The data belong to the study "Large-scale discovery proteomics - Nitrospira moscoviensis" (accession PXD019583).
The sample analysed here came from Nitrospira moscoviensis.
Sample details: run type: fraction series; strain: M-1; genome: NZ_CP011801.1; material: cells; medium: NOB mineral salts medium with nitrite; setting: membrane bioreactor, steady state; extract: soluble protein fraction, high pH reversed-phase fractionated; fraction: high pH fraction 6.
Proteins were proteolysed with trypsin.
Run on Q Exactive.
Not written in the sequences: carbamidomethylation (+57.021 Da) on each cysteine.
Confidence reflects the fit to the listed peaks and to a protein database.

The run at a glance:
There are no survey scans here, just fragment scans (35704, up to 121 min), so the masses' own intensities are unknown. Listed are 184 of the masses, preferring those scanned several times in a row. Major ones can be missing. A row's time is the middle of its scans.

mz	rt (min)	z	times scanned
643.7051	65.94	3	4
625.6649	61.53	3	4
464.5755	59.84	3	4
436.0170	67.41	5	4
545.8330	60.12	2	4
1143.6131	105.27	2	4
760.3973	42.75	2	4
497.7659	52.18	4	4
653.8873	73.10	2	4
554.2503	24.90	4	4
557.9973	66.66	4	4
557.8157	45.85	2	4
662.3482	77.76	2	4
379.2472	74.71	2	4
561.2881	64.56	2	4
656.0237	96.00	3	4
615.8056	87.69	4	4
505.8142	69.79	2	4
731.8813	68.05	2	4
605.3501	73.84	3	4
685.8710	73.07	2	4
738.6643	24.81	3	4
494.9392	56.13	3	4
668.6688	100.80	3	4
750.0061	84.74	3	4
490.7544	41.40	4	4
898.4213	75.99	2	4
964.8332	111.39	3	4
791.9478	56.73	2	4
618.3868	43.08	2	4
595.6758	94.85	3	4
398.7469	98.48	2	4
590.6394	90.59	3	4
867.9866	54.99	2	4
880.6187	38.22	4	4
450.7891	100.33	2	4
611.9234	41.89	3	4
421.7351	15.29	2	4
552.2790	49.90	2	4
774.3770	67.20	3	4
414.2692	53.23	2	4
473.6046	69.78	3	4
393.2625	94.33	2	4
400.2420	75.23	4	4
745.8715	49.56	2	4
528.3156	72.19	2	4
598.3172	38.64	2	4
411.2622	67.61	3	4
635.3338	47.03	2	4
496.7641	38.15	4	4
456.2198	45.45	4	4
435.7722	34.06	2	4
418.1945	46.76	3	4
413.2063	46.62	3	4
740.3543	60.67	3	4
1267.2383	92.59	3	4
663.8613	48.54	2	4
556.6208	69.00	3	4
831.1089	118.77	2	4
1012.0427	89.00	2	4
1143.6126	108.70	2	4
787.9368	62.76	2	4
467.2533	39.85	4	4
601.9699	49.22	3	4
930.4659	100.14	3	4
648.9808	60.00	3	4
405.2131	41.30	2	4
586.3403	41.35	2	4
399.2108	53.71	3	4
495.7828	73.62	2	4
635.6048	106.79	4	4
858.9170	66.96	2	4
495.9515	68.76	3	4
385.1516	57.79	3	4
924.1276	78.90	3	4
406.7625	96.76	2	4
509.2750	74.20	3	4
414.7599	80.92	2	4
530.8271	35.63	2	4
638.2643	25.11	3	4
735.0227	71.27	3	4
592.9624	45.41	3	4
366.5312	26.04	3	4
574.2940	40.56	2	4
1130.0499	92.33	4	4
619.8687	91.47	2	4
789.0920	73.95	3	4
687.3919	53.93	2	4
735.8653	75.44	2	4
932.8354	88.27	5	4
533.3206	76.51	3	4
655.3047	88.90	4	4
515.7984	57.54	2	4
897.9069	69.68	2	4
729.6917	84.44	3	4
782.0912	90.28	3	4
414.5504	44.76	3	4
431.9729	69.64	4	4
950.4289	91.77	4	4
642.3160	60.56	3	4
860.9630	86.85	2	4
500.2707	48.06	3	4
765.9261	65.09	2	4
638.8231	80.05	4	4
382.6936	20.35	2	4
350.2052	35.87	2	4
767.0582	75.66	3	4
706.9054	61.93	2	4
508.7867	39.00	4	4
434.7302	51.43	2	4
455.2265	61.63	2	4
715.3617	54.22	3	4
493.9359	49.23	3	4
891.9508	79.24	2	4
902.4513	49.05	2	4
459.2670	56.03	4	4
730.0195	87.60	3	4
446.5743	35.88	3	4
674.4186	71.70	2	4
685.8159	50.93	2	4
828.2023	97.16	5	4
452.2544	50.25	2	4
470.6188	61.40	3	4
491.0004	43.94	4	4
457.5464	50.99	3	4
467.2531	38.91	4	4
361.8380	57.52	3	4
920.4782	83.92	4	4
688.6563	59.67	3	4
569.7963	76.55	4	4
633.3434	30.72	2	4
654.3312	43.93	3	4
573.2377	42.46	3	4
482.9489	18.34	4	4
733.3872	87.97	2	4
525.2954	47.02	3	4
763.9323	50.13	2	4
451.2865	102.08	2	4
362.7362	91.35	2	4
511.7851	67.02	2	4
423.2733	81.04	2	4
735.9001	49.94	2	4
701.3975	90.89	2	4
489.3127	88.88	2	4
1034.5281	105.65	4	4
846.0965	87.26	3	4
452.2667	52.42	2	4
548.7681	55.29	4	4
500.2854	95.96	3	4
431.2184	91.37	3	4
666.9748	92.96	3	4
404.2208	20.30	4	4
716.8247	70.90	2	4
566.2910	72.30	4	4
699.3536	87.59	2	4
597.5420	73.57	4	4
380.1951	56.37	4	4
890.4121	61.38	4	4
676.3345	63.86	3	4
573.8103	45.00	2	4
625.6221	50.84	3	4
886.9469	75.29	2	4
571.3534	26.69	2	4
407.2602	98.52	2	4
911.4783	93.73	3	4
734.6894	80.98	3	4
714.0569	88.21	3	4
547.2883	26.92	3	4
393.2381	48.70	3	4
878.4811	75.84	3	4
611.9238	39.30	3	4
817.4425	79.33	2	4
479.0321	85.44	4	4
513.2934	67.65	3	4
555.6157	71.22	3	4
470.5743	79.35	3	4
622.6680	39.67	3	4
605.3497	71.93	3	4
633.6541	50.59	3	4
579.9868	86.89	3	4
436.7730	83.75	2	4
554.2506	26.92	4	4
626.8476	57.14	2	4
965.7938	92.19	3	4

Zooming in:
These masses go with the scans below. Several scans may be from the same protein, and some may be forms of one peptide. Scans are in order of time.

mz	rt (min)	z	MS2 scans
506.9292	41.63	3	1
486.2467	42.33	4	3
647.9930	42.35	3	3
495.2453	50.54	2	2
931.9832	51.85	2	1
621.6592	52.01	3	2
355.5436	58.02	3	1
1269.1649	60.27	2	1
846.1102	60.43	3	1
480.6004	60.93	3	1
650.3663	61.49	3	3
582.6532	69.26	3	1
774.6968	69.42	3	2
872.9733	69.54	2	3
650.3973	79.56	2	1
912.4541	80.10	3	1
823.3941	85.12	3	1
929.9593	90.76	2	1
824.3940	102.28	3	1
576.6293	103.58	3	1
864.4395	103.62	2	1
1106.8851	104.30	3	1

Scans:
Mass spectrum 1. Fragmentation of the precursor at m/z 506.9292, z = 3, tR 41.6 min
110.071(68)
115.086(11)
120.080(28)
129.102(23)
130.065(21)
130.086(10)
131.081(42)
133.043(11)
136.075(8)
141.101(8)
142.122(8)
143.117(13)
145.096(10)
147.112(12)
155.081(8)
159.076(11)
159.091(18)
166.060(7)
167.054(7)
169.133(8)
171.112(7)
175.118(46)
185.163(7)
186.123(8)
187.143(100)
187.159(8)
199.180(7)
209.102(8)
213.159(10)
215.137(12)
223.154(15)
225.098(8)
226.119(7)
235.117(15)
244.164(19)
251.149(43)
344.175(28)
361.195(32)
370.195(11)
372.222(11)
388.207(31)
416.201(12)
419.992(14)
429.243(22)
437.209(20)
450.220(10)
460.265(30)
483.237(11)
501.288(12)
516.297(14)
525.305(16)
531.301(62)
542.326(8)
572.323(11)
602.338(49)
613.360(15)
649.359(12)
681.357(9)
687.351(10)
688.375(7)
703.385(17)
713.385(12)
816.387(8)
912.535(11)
Peak labels:
175.118  y1
361.195  y2
460.265  y3
531.301  y4
602.338  y5
703.385  y6
251.149  b2
388.207  b3
501.288  b4
572.323  b5
687.351  b6
816.387  b7
370.195  b3-18
450.220  b8-18^2
223.154  a2
143.117  internal-AV-28
171.112  internal-AV
437.209  internal-HLAD
110.071  immonium H
159.091  immonium W
Peptide matches:
  LHHLADETAAVWR (very high)
Source protein: Uncharacterized protein (NITMOv2_1432, A0A0K2GAE9)
Probable co-eluting peptide: TICPHSVIAIGPQK (3+), giving y1 147.112, b2 215.137, y3 372.222, y4 429.243, y5 542.326, y6 613.360

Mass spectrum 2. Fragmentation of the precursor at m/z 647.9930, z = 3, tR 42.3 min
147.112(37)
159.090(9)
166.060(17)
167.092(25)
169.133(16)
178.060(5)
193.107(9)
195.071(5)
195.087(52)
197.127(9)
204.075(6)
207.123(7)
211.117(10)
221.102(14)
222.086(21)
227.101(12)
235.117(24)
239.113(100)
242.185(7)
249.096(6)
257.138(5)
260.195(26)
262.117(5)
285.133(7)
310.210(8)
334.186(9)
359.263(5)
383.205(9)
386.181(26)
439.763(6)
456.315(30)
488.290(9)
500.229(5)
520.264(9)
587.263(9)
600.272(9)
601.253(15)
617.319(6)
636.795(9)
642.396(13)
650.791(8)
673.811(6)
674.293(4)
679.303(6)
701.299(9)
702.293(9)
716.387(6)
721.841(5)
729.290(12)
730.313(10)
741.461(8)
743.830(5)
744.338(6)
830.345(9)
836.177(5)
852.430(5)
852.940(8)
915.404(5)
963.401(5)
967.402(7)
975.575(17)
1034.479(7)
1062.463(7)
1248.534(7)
Peak labels:
147.112  y1
260.195  y2
359.263  y3
456.315  y4
642.396  y5
741.461  y6
439.763  y7^2
975.575  y8
488.290  y8^2
852.430  y14^2
239.113  b2
386.181  b3
500.229  b4
830.345  b7
967.402  b8
601.253  b10^2
650.791  b11^2
743.830  b12^2
242.185  y2-18
221.102  b2-18
211.117  a2
169.133  internal-PV-28
197.127  internal-PV
207.123  internal-HP-28
235.117  internal-HP
257.138  internal-HF-28
262.117  internal-FN
285.133  internal-HF
310.210  internal-PVL
334.186  internal-PHV
383.205  internal-VWP
520.264  internal-PHVW
617.319  internal-PHVWP
716.387  internal-PHVWPV
159.090  immonium W
744.338  b12^2 iso1
Peptide matches:
  THFNSDQHPHVWPVLK (very high)
Source protein: Peptidase C14 caspase domain-containing protein (NITMOv2_3684, A0A0K2GGK9)

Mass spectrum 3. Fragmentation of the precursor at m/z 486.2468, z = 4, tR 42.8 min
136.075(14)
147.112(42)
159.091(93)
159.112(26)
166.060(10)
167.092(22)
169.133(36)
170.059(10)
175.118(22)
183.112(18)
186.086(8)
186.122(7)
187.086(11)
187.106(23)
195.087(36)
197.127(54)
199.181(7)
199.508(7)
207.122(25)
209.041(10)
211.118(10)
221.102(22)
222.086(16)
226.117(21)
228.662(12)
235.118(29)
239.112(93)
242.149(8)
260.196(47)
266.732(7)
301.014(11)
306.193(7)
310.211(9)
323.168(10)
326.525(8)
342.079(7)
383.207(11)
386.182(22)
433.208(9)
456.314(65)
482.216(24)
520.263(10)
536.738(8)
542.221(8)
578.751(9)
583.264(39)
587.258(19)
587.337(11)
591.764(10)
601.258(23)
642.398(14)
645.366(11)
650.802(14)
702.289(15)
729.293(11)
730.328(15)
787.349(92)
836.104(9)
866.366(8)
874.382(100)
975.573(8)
Same neutral mass as scan 2, in a different charge state and at about the same time. The peaks in common include scan 2's b3, b10^2, b11^2, y1, y2, y4, y5 and y8.
Peak labels:
147.112  y1
260.196  y2
456.314  y4
228.662  y4^2
642.398  y5
975.573  y8
239.112  b2
386.182  b3
587.258  b5
702.289  b6
601.258  b10^2
650.802  b11^2
221.102  b2-18
482.216  b4-18
211.118  a2
310.211  internal-PVL
383.207  internal-VWP
520.263  internal-PHVW
159.091  immonium W
Peptide matches:
  THFNSDQHPHVWPVLK (very high)
Source protein: Peptidase C14 caspase domain-containing protein (NITMOv2_3684, A0A0K2GGK9)
Probable co-eluting peptide: VSGFTFCR (2+), giving y1 175.118, b2 187.106, y4 583.264, y5 730.328, y6 787.349, y7 874.382

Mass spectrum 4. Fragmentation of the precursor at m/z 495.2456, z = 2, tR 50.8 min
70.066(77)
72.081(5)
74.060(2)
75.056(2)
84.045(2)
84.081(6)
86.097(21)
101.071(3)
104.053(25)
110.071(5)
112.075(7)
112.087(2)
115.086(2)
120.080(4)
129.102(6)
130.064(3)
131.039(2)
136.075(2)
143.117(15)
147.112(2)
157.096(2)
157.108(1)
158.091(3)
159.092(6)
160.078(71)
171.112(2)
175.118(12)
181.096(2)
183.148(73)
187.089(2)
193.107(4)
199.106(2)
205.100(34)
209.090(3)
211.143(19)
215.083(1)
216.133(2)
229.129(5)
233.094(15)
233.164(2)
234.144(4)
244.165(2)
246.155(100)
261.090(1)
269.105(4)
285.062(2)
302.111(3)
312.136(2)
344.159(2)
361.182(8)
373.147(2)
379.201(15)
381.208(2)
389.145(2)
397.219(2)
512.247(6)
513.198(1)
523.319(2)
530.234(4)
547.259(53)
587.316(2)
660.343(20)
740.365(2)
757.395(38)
Peak labels:
175.118  y1
246.155  y2
361.182  y3
547.259  y4
660.343  y5
757.395  y6
379.201  y6^2
233.094  b2
157.108  y1-18
158.091  y1-17
229.129  y2-17
344.159  y3-17
530.234  y4-17
740.365  y6-17
215.083  b2-18
312.136  b3-18
205.100  a2
171.112  internal-TP-28
181.096  internal-TP-18
183.148  internal-PI-28
199.106  internal-TP
211.143  internal-PI
302.111  internal-WD
373.147  internal-WDA
397.219  internal-PIW
512.247  internal-PIWD
70.066  immonium P
74.060  immonium T
86.097  immonium L/I
104.053  immonium M
112.087  immonium R-17
159.092  immonium W
Peptide matches:
  MTPIWDAR (very high)
Source protein: Tryptophan--tRNA ligase (trpS, A0A0K2GHJ2)

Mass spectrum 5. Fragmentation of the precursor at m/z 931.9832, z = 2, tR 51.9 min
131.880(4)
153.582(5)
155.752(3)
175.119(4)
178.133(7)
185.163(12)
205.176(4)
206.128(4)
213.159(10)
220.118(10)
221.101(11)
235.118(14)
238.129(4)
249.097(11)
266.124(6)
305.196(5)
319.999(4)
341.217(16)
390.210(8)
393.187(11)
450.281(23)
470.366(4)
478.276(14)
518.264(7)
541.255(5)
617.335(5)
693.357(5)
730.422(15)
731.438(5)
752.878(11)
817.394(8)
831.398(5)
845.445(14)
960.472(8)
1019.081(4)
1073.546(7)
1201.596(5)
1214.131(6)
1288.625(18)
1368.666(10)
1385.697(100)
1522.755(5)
Peak labels:
175.119  y1
390.210  y4
518.264  y5
617.335  y6
730.422  y7
845.445  y8
960.472  y9
1073.546  y10
1385.697  y13
693.357  y13^2
1522.755  y14
213.159  b2
341.217  b3
478.276  b4
1368.666  y13-17
752.878  y14-18^2
817.394  y15-17^2
185.163  a2
450.281  a4
235.118  internal-HP
238.129  internal-QH-28
266.124  internal-QH
Peptide matches:
  LVQHPSQLDDIVQAGSR (very high)
Source protein: Tryptophan--tRNA ligase (trpS, A0A0K2GHJ2)

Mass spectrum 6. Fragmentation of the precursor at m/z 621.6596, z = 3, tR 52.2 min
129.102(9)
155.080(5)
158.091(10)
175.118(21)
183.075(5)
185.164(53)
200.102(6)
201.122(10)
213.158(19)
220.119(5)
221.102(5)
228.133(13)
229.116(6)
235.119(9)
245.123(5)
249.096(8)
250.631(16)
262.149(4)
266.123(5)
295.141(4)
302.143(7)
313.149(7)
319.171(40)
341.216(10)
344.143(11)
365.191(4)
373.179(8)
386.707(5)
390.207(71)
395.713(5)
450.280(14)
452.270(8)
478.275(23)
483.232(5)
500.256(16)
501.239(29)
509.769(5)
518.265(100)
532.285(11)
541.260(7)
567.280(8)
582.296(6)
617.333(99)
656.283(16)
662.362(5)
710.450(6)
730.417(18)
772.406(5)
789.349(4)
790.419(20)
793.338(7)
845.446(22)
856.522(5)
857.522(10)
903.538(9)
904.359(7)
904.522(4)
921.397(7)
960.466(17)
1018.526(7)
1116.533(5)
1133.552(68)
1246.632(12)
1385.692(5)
The same neutral mass as scan 5, in a different charge state and at about the same time. The peaks in common include scan 5's y1, y4, y5, y6, y7, y8, y9 and y13.
Peak labels:
175.118  y1
262.149  y2
319.171  y3
390.207  y4
518.265  y5
617.333  y6
730.417  y7
845.446  y8
960.466  y9
1385.692  y13
213.158  b2
341.216  b3
478.275  b4
662.362  b6
790.419  b7
395.713  b7^2
1018.526  b9
509.769  b9^2
1133.552  b10
567.280  b10^2
1246.632  b11
158.091  y1-17
245.123  y2-17
302.143  y3-17
373.179  y4-17
500.256  y5-18
501.239  y5-17
250.631  y5-18^2
772.406  b7-18
386.707  b7-18^2
1116.533  b10-17
185.164  a2
450.280  a4
200.102  internal-QA
201.122  internal-LD-28
228.133  internal-VQ
229.116  internal-LD
235.119  internal-HP
266.123  internal-QH
295.141  internal-PSQ-18
313.149  internal-PSQ
344.143  internal-LDD
365.191  internal-VQH
541.260  internal-PSQLD
656.283  internal-PSQLDD
Peptide matches:
  LVQHPSQLDDIVQAGSR (very high)
Source protein: Tryptophan--tRNA ligase (trpS, A0A0K2GHJ2)

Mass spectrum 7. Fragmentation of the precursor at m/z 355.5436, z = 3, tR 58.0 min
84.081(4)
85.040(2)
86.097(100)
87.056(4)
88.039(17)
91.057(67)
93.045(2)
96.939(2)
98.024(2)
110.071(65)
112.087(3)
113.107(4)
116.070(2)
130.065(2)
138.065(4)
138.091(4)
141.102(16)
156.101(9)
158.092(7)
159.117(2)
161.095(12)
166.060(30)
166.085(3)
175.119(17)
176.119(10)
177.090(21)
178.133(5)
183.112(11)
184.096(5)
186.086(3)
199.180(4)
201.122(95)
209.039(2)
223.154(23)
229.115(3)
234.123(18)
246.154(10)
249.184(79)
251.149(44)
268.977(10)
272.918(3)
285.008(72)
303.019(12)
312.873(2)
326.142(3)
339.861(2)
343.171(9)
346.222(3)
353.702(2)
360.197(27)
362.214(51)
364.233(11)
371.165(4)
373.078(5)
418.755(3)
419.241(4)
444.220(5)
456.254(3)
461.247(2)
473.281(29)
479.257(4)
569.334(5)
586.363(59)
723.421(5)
Peak labels:
175.119  y1
246.154  y2
360.197  y3
473.281  y4
586.363  y5
723.421  y6
362.214  y6^2
418.755  y7^2
229.115  b2
479.257  b4
158.092  y1-17
343.171  y3-17
456.254  y4-17
569.334  y5-17
353.702  y6-17^2
461.247  b4-18
88.039  a1
201.122  a2
186.086  internal-NA
223.154  internal-IH-28
251.149  internal-IH
364.233  internal-LIH
86.097  immonium L/I
87.056  immonium N
110.071  immonium H
112.087  immonium R-17
Peptide matches:
  DLIHLINAR (very high)
Source protein: Uncharacterized protein (NITMOv2_1432, A0A0K2GAE9)

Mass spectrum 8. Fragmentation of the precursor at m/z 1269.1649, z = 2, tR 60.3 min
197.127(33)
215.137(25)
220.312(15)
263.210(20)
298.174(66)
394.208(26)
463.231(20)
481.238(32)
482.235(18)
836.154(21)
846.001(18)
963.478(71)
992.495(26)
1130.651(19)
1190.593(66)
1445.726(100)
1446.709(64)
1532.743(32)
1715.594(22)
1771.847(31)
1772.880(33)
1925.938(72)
Peak labels:
992.495  y10
1190.593  y12
1445.726  y15
1532.743  y16
1925.938  y21
963.478  y21^2
215.137  b2
197.127  b2-18
298.174  internal-PVT
394.208  internal-PGPAA
481.238  internal-PGPAAS
Peptide matches:
  TLVPVTPGPAASPSAPTPASSTSSSLR via the M+1 peak (high)
Source protein: Peptidase C14 caspase domain-containing protein (NITMOv2_3684, A0A0K2GGK9)

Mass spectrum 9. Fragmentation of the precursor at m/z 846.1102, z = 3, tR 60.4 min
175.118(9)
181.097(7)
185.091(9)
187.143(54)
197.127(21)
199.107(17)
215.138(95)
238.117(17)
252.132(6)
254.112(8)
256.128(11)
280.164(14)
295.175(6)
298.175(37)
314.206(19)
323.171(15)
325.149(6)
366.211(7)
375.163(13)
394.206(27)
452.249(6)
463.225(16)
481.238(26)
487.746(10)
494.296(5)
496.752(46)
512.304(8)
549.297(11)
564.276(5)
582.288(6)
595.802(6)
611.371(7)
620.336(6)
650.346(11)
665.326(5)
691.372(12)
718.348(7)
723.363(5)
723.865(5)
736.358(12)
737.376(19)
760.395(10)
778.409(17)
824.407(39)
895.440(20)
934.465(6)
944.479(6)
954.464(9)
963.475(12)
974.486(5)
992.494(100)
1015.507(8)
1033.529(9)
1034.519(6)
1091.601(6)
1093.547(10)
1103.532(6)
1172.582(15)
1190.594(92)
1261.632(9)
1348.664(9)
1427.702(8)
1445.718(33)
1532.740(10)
Peak labels:
175.118  y1
549.297  y5
650.346  y6
737.376  y7
824.407  y8
895.440  y9
992.494  y10
496.752  y10^2
1093.547  y11
1190.594  y12
595.802  y12^2
1261.632  y13
1348.664  y14
1445.718  y15
723.363  y15^2
1532.740  y16
963.475  y21^2
215.138  b2
314.206  b3
611.371  b6
1091.601  b12
974.486  y10-18
487.746  y10-18^2
1172.582  y12-18
1427.702  y15-18
954.464  y21-18^2
197.127  b2-18
187.143  a2
181.097  internal-TP-18
185.091  internal-SP
199.107  internal-TP
238.117  internal-TPG-18
252.132  internal-PGP
256.128  internal-TPG
280.164  internal-PVT-18
298.175  internal-PVT
323.171  internal-PGPA
394.206  internal-PGPAA
452.249  internal-PVTPG
481.238  internal-PGPAAS
723.865  y15^2 iso1
Peptide matches:
  TLVPVTPGPAASPSAPTPASSTSSSLR (very high)
Source protein: Peptidase C14 caspase domain-containing protein (NITMOv2_3684, A0A0K2GGK9)

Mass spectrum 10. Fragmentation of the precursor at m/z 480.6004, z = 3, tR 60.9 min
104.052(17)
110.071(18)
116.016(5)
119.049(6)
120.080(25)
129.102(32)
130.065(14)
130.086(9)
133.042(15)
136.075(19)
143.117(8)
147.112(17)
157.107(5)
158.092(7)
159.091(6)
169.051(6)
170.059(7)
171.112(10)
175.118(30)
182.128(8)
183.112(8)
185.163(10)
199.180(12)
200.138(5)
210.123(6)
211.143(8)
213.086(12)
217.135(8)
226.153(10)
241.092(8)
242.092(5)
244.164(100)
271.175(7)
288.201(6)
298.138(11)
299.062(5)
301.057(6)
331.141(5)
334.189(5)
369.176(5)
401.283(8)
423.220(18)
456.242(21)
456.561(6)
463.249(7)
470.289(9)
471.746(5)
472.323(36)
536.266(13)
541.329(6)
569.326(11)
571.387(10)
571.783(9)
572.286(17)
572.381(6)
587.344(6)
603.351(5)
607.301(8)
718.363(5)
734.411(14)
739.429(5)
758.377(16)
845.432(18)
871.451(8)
Peak labels:
147.112  y1
244.164  y2
456.242  y4
569.326  y5
739.429  y7
470.289  b4
541.329  b5
271.175  b5^2
758.377  b7
871.451  b8
129.102  y1-18
130.086  y1-17
226.153  y2-18
331.141  internal-CGL
423.220  internal-LPDP
133.042  immonium C(cam)
Peptide matches:
  KLDIACGLLPDPK (very high)
Source protein: Daunorubicin/doxorubicin resistance ATP-binding protein DrrA (drrA, A0A0K2G7I3)
Probable co-eluting peptide: RLHVSHDPEAAMVALIR (4+), giving y1 175.118, y2 288.201, y3 401.283, y4 472.323, y5 571.387, b7 845.432

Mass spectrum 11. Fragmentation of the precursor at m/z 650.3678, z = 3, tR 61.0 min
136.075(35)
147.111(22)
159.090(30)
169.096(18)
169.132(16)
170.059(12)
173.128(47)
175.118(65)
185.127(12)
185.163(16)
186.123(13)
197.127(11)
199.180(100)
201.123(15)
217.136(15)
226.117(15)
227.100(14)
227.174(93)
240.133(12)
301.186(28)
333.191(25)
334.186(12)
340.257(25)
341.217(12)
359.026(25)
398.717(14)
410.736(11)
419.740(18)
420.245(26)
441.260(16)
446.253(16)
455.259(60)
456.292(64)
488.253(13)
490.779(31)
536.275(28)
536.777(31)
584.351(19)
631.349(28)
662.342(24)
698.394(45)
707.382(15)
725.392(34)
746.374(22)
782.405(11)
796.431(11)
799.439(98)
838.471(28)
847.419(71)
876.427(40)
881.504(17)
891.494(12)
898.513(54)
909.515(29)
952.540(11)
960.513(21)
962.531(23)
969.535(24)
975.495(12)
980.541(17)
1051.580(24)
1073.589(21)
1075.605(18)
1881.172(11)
Peak labels:
175.118  y1
456.292  y4
584.351  y5
698.394  y6
799.439  y7
898.513  y8
969.535  y9
725.392  b7
838.471  b8
419.740  b8^2
909.515  b9
455.259  b9^2
980.541  b10
490.779  b10^2
1051.580  b11
782.405  y7-17
707.382  b7-18
410.736  b8-18^2
891.494  b9-18
446.253  b9-18^2
962.531  b10-18
169.096  internal-PA
173.128  internal-VT-28
185.127  internal-AL
201.123  internal-VT
226.117  internal-QP
Peptide matches:
  ETGRIPALAAAVTNQPAIR (very high)
Source protein: Daunorubicin/doxorubicin resistance ATP-binding protein DrrA (drrA, A0A0K2G7I3)

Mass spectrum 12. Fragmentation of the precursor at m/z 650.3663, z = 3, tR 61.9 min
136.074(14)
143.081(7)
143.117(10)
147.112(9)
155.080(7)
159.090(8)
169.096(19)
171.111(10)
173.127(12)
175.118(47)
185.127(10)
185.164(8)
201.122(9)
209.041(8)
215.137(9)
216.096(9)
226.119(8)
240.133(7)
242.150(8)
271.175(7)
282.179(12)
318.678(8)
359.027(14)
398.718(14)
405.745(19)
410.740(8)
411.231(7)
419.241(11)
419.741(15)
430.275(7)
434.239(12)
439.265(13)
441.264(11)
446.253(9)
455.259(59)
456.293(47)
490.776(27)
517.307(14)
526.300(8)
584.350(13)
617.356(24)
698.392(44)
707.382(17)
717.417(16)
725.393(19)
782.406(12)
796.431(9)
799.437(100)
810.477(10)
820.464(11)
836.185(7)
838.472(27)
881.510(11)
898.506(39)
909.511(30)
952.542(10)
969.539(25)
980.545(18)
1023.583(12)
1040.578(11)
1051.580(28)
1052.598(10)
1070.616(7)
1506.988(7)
Same precursor as scan 11. Recurring here: scan 11's b11, y1, y4, y5, y6, y7, y8 and y9.
Peak labels:
175.118  y1
456.293  y4
584.350  y5
698.392  y6
799.437  y7
898.506  y8
969.539  y9
1040.578  y10
725.393  b7
838.472  b8
419.741  b8^2
909.511  b9
455.259  b9^2
980.545  b10
490.776  b10^2
1051.580  b11
526.300  b11^2
271.175  y2-17
439.265  y4-17
782.406  y7-17
318.678  b6-18^2
707.382  b7-18
820.464  b8-18
410.740  b8-18^2
411.231  b8-17^2
446.253  b9-18^2
617.356  b13-18^2
810.477  a8
1023.583  a11
143.081  internal-AA
169.096  internal-PA
173.127  internal-VT-28
185.127  internal-AL
201.122  internal-VT
216.096  internal-TN
226.119  internal-QP
282.179  internal-IPA
Peptide matches:
  ETGRIPALAAAVTNQPAIR (very high)
Source protein: Daunorubicin/doxorubicin resistance ATP-binding protein DrrA (drrA, A0A0K2G7I3)
Probable co-eluting peptide: GLAELHVSAAHPGEQGASAVSLSGVVR (4+), giving b2 171.111, b3 242.150, y4 430.275, y5 517.307, y7 717.417

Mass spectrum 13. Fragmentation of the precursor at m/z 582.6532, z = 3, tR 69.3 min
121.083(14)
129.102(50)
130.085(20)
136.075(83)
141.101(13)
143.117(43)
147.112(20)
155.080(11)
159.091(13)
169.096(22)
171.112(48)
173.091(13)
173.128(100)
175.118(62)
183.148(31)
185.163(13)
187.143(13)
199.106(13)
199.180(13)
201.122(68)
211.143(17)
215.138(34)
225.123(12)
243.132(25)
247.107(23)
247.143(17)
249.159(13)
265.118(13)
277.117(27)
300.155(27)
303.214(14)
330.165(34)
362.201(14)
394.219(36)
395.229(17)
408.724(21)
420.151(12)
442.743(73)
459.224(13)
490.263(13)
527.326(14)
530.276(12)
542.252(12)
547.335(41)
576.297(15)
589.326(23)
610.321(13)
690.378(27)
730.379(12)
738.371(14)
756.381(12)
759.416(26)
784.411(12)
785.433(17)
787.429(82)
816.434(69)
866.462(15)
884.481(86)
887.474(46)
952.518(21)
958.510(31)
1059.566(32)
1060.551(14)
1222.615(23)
Peak labels:
147.112  y1
362.201  y3
490.263  y4
589.326  y5
690.378  y6
787.429  y7
394.219  y7^2
884.481  y8
442.743  y8^2
201.122  b2
330.165  b3
576.297  b5
958.510  b9
129.102  y1-18
130.085  y1-17
173.091  y3-17^2
866.462  y8-18
459.224  b4-18
730.379  b7-18
173.128  a2
395.229  internal-PPTV
Peptide matches:
  SLEFVATLPPTVQSQK via the M+1 peak (very high)
Source protein: Peptidase C14 caspase domain-containing protein (NITMOv2_3684, A0A0K2GGK9)

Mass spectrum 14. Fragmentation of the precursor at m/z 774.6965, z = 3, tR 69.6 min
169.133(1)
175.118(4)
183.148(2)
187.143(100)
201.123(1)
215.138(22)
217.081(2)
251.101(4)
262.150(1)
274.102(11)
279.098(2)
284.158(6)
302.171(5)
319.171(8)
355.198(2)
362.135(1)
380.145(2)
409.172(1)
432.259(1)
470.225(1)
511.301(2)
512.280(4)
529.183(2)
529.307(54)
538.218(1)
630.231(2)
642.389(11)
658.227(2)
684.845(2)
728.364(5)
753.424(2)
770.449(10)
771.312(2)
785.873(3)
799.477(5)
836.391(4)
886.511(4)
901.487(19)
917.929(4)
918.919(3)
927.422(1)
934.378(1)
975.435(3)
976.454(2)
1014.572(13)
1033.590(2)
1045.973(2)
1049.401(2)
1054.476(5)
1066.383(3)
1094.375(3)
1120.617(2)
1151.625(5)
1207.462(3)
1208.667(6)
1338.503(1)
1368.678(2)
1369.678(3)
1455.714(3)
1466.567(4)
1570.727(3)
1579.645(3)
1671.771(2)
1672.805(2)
Peak labels:
175.118  y1
262.150  y2
319.171  y3
432.259  y4
529.307  y5
642.389  y6
770.449  y7
901.487  y8
1014.572  y9
1151.625  y10
1368.678  y12
684.845  y12^2
1455.714  y13
728.364  y13^2
1570.727  y14
785.873  y14^2
1671.771  y15
836.391  y15^2
917.929  y16^2
975.435  y17^2
1054.476  y19^2
215.138  b2
302.171  b3
511.301  y5-18
512.280  y5-17
753.424  y7-17
1045.973  y19-17^2
284.158  b3-18
355.198  b4-18
470.225  b5-18
187.143  a2
201.123  internal-LS
217.081  internal-TD
251.101  internal-DY-28
274.102  internal-SAD
279.098  internal-DY
362.135  internal-DYT-18
380.145  internal-DYT
1369.678  y12 iso1
Peptide matches:
  TLSADYTDSCGHLMQIPIGSR (very high)
Source protein: Peptidase C14 caspase domain-containing protein (NITMOv2_3684, A0A0K2GGK9)

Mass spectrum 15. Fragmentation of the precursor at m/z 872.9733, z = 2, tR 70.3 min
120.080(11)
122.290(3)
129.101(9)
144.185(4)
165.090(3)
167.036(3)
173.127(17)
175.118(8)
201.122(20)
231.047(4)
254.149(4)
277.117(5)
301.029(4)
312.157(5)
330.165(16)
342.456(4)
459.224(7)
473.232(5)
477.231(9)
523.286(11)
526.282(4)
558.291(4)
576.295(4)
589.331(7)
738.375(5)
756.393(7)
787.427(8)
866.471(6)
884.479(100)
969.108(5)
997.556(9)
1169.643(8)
Peak labels:
589.331  y5
787.427  y7
884.479  y8
997.556  y9
1169.643  y11
201.122  b2
330.165  b3
477.231  b4
576.295  b5
129.101  y1-18
473.232  y4-17
866.471  y8-18
312.157  b3-18
459.224  b4-18
558.291  b5-18
173.127  a2
277.117  internal-EF
523.286  internal-PPTVQ
120.080  immonium F
Peptide matches:
  SLEFVATLPPTVQSQK (very high)
Source protein: Peptidase C14 caspase domain-containing protein (NITMOv2_3684, A0A0K2GGK9)

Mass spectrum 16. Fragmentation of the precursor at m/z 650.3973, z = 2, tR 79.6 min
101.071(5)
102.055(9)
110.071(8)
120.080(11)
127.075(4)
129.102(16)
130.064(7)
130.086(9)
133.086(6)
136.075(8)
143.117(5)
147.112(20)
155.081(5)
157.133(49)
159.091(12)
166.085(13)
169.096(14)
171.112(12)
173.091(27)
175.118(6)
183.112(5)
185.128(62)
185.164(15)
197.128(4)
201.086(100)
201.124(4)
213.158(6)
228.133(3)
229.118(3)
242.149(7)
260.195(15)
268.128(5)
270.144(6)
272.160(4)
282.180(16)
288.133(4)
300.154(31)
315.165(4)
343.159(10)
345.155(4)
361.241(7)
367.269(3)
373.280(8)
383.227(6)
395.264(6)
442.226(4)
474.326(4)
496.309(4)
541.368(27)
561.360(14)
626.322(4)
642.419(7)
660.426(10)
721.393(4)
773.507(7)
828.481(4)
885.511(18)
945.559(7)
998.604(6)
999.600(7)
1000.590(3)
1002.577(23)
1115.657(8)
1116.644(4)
Peak labels:
147.112  y1
260.195  y2
361.241  y3
474.326  y4
561.360  y5
660.426  y6
773.507  y7
945.559  y9
1002.577  y10
1115.657  y11
185.128  b2
129.102  y1-18
130.086  y1-17
642.419  y6-18
157.133  a2
228.133  internal-LGG
242.149  internal-ALG
343.159  internal-LGGD
Peptide matches:
  IALGGDIVSLTIK (very high)
Source protein: Daunorubicin/doxorubicin resistance ATP-binding protein DrrA (drrA, A0A0K2G7I3)
Probable co-eluting peptide: AEVLGWTPAILK (2+), giving b2 201.086, b3 300.154, y3 373.280, y5 541.368, y8 885.511, y9 998.604

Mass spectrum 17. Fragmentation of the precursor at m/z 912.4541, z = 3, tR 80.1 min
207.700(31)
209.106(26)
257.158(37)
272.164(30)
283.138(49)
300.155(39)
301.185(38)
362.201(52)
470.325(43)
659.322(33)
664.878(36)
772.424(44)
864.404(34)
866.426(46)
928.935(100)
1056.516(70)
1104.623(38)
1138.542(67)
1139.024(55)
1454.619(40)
Peak labels:
362.201  y3
1056.516  b10
864.404  b17^2
928.935  b18^2
300.155  internal-LGE
Peptide matches:
  GLRGDADTNRDGEVTLGELAAYVSQK (low)
Source protein: Peptidase C14 caspase domain-containing protein (NITMOv2_3684, A0A0K2GGK9), if the peptide is right

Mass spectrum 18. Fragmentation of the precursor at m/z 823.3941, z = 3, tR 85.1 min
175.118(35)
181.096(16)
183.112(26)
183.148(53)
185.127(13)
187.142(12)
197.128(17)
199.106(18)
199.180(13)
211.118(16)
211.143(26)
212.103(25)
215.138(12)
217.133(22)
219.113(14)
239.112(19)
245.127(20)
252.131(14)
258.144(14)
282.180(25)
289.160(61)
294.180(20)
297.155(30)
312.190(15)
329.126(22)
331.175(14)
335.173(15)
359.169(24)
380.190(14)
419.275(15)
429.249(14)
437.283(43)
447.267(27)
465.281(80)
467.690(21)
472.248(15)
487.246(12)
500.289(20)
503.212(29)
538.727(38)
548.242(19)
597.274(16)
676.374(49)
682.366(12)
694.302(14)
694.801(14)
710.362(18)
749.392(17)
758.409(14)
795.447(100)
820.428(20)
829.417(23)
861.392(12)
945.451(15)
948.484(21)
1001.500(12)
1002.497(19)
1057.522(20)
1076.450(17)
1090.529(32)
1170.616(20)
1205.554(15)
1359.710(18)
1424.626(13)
Peak labels:
175.118  y1
245.127  y4^2
749.392  y6
820.428  y7
948.484  y8
467.690  b8^2
503.212  b9^2
1076.450  b10
538.727  b10^2
694.302  b13-18^2
694.801  b13-17^2
Peptide matches:
  RHDHGDTDAAIDTLQAFLEQGR via the M+2 peak (high)
Source protein: Uncharacterized protein (NITMOv2_1432, A0A0K2GAE9)

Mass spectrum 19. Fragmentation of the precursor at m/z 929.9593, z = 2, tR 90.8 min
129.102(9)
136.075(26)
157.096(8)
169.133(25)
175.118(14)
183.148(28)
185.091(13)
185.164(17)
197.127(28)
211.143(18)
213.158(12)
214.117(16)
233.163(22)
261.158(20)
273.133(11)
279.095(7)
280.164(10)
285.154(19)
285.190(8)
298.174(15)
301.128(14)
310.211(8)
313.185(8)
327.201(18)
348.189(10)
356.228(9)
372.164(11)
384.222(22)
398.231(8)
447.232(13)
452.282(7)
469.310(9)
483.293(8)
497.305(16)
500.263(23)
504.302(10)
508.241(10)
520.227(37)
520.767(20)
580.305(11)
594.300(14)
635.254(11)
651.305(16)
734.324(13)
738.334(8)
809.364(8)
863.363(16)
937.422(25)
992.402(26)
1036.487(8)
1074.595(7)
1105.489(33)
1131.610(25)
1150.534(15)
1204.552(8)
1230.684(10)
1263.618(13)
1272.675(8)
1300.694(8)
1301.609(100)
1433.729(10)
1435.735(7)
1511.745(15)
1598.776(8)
Peak labels:
175.118  y1
520.227  y4
635.254  y5
734.324  y6
863.363  y7
992.402  y8
1105.489  y9
1204.552  y10
1301.609  y11
651.305  y11^2
1511.745  y13
1598.776  y14
261.158  b2
348.189  b3
233.163  a2
280.164  internal-SPL-18
298.174  internal-SPL
310.211  internal-LPV
Peptide matches:
  IFSPLPVIEEVDQGCR (high)
Source protein: Tryptophan--tRNA ligase (trpS, A0A0K2GHJ2)

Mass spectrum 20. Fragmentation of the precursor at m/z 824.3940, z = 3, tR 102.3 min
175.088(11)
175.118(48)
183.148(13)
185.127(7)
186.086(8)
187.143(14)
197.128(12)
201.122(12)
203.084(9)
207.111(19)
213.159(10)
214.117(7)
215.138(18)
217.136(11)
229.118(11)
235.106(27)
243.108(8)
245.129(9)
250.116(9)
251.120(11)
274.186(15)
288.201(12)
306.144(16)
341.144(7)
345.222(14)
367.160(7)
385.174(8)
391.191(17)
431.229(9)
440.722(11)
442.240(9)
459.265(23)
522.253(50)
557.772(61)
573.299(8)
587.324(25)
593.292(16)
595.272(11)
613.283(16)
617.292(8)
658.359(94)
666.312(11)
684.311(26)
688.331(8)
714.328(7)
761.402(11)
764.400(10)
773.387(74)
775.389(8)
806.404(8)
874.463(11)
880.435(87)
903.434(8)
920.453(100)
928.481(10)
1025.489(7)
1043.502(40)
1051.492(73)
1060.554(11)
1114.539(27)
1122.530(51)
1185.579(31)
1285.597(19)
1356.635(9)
Peak labels:
175.118  y1
274.186  y2
345.222  y3
459.265  y4
587.324  y5
658.359  y6
773.387  y7
920.453  y8
1051.492  y9
1122.530  y10
1285.597  y11
1356.635  y12
385.174  b4
613.283  b6
684.311  b7
880.435  b9
1043.502  b10
1114.539  b11
1185.579  b12
442.240  y4-17
903.434  y8-17
367.160  b4-18
595.272  b6-18
666.312  b7-18
1025.489  b10-18
175.088  internal-AM-28
186.086  internal-NA
187.143  internal-TI-28
197.128  internal-PV
201.122  internal-ID-28
203.084  internal-AM
207.111  internal-YA-28
215.138  internal-TI
229.118  internal-ID
235.106  internal-YA
243.108  internal-QN
306.144  internal-YAA
431.229  internal-APVY
Peptide matches:
  APDTIDAPVYAAYAMFDAQNAVR via the M+1 peak (very high)
Source protein: Uncharacterized protein (NITMOv2_1432, A0A0K2GAE9)

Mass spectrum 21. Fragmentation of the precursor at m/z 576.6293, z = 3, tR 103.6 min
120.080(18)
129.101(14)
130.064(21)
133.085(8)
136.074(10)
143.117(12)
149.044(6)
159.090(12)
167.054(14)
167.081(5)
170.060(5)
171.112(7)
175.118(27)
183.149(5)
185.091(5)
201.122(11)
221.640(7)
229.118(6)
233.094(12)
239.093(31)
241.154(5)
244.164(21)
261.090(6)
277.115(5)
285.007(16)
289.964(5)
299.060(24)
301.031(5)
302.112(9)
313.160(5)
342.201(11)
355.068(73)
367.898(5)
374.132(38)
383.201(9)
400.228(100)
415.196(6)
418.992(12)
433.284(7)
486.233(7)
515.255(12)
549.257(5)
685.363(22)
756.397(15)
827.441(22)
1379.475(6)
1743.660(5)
Peak labels:
175.118  y1
400.228  y3
515.255  y4
685.363  y6
756.397  y7
827.441  y8
261.090  b2
383.201  y3-17
233.094  a2
342.201  internal-LID
415.196  internal-IDW
486.233  internal-DWLA
159.090  immonium W
Peptide matches:
  EMLIDWLAAGIDPQR (very high)
Source protein: Tryptophan--tRNA ligase (trpS, A0A0K2GHJ2)

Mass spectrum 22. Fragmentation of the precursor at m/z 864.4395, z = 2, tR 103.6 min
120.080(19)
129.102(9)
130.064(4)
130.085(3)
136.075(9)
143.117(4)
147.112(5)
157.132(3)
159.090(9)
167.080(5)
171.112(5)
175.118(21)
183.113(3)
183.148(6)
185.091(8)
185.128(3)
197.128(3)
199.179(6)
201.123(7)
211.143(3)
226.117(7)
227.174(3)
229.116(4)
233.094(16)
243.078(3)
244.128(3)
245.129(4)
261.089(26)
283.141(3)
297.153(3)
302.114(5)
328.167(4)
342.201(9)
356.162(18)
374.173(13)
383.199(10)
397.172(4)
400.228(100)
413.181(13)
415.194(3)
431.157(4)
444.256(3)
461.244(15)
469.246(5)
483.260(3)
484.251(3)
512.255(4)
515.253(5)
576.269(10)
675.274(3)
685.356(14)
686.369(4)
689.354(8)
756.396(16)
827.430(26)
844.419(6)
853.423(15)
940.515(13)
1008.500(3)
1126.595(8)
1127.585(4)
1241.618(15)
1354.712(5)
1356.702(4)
Same neutral mass as scan 21, at another charge and at about the same time. The peaks in common include scan 21's b2, y1, y3, y4, y6, y7 and y8.
Peak labels:
175.118  y1
400.228  y3
515.253  y4
685.356  y6
756.396  y7
827.430  y8
940.515  y9
1126.595  y10
1241.618  y11
1354.712  y12
261.089  b2
374.173  b3
383.199  y3-17
243.078  b2-18
356.162  b3-18
469.246  b4-18
233.094  a2
143.117  internal-GI-28
157.132  internal-LA-28
171.112  internal-GI
185.128  internal-LA
199.179  internal-LI-28
201.123  internal-ID-28
226.117  internal-PQ
227.174  internal-LI
229.116  internal-ID
245.129  internal-ML
302.114  internal-DW
342.201  internal-LID
415.194  internal-IDW
159.090  immonium W
Peptide matches:
  EMLIDWLAAGIDPQR (very high)
Source protein: Tryptophan--tRNA ligase (trpS, A0A0K2GHJ2)

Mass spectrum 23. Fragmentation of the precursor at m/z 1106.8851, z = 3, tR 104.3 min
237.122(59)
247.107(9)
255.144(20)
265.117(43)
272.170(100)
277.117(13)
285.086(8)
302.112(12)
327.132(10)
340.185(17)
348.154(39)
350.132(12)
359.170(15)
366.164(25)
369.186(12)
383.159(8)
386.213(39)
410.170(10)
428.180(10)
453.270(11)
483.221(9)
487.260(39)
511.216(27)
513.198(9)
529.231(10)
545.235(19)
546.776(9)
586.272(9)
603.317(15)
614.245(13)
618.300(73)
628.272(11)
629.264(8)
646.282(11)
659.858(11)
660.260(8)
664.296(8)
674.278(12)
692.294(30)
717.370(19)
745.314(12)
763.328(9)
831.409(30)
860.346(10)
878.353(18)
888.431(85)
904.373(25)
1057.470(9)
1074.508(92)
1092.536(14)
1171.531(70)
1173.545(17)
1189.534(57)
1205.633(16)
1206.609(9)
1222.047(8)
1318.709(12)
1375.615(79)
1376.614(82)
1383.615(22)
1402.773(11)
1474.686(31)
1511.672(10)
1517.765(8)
Peak labels:
692.294  y5
904.373  y7
1171.531  y10
586.272  y10^2
1383.615  y12
1511.672  y14
1092.536  b10
546.776  b10^2
1205.633  b11
603.317  b11^2
1318.709  b12
659.858  b12^2
674.278  y5-18
1057.470  y9-17
529.231  y9-17^2
Peptide matches:
  VHPPVENTAFLLFEVIGAPDPGLPDSWEDR via the M+1 peak (high)
Source protein: Uncharacterized protein (NITMOv2_1432, A0A0K2GAE9)

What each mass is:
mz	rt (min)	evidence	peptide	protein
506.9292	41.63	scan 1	LHHLADETAAVWR	Uncharacterized protein (A0A0K2GAE9)
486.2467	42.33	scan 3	THFNSDQHPHVWPVLK	Peptidase C14 caspase domain-containing protein (A0A0K2GGK9)
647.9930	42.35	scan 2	THFNSDQHPHVWPVLK	Peptidase C14 caspase domain-containing protein (A0A0K2GGK9)
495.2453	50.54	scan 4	MTPIWDAR	trpS
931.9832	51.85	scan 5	LVQHPSQLDDIVQAGSR	trpS
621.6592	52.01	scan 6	LVQHPSQLDDIVQAGSR	trpS
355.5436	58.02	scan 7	DLIHLINAR	Uncharacterized protein (A0A0K2GAE9)
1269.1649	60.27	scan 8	TLVPVTPGPAASPSAPTPASSTSSSLR via the M+1 peak	Peptidase C14 caspase domain-containing protein (A0A0K2GGK9)
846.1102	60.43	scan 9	TLVPVTPGPAASPSAPTPASSTSSSLR	Peptidase C14 caspase domain-containing protein (A0A0K2GGK9)
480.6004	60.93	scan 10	KLDIACGLLPDPK	drrA
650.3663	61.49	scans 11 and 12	ETGRIPALAAAVTNQPAIR	drrA
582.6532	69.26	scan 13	SLEFVATLPPTVQSQK via the M+1 peak	Peptidase C14 caspase domain-containing protein (A0A0K2GGK9)
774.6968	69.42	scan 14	TLSADYTDSCGHLMQIPIGSR	Peptidase C14 caspase domain-containing protein (A0A0K2GGK9)
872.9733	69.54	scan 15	SLEFVATLPPTVQSQK	Peptidase C14 caspase domain-containing protein (A0A0K2GGK9)
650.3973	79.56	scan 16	IALGGDIVSLTIK	drrA
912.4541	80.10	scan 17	GLRGDADTNRDGEVTLGELAAYVSQK (uncertain)	Peptidase C14 caspase domain-containing protein (A0A0K2GGK9), if the peptide is right
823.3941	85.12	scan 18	RHDHGDTDAAIDTLQAFLEQGR via the M+2 peak	Uncharacterized protein (A0A0K2GAE9)
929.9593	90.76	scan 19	IFSPLPVIEEVDQGCR	trpS
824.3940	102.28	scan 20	APDTIDAPVYAAYAMFDAQNAVR via the M+1 peak	Uncharacterized protein (A0A0K2GAE9)
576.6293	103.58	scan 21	EMLIDWLAAGIDPQR	trpS
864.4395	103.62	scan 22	EMLIDWLAAGIDPQR	trpS
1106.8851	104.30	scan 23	VHPPVENTAFLLFEVIGAPDPGLPDSWEDR via the M+1 peak	Uncharacterized protein (A0A0K2GAE9)

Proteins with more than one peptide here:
- Scans 1, 7, 18, 20 and 23: 5 peptides of Uncharacterized protein (NITMOv2_1432, A0A0K2GAE9). These scans cover residues 13-43, 168-197 and 216-251 of its 337 residues.
- Scans 2, 3, 8, 9, 13, 14 and 15: 4 peptides of Peptidase C14 caspase domain-containing protein (NITMOv2_3684, A0A0K2GGK9). These scans cover residues 60-80, 220-246, 314-329 and 593-608 of its 630 residues. Scan 17 may belong here too.
- Scans 4, 5, 6, 19, 21 and 22: 4 peptides of Tryptophan--tRNA ligase (trpS, A0A0K2GHJ2). These scans cover residues 65-79, 249-264, 285-292 and 295-311 of its 330 residues.
- Scans 10, 11, 12 and 16: 3 peptides of Daunorubicin/doxorubicin resistance ATP-binding protein DrrA (drrA, A0A0K2G7I3). These scans cover residues 145-157 and 226-257 of its 322 residues.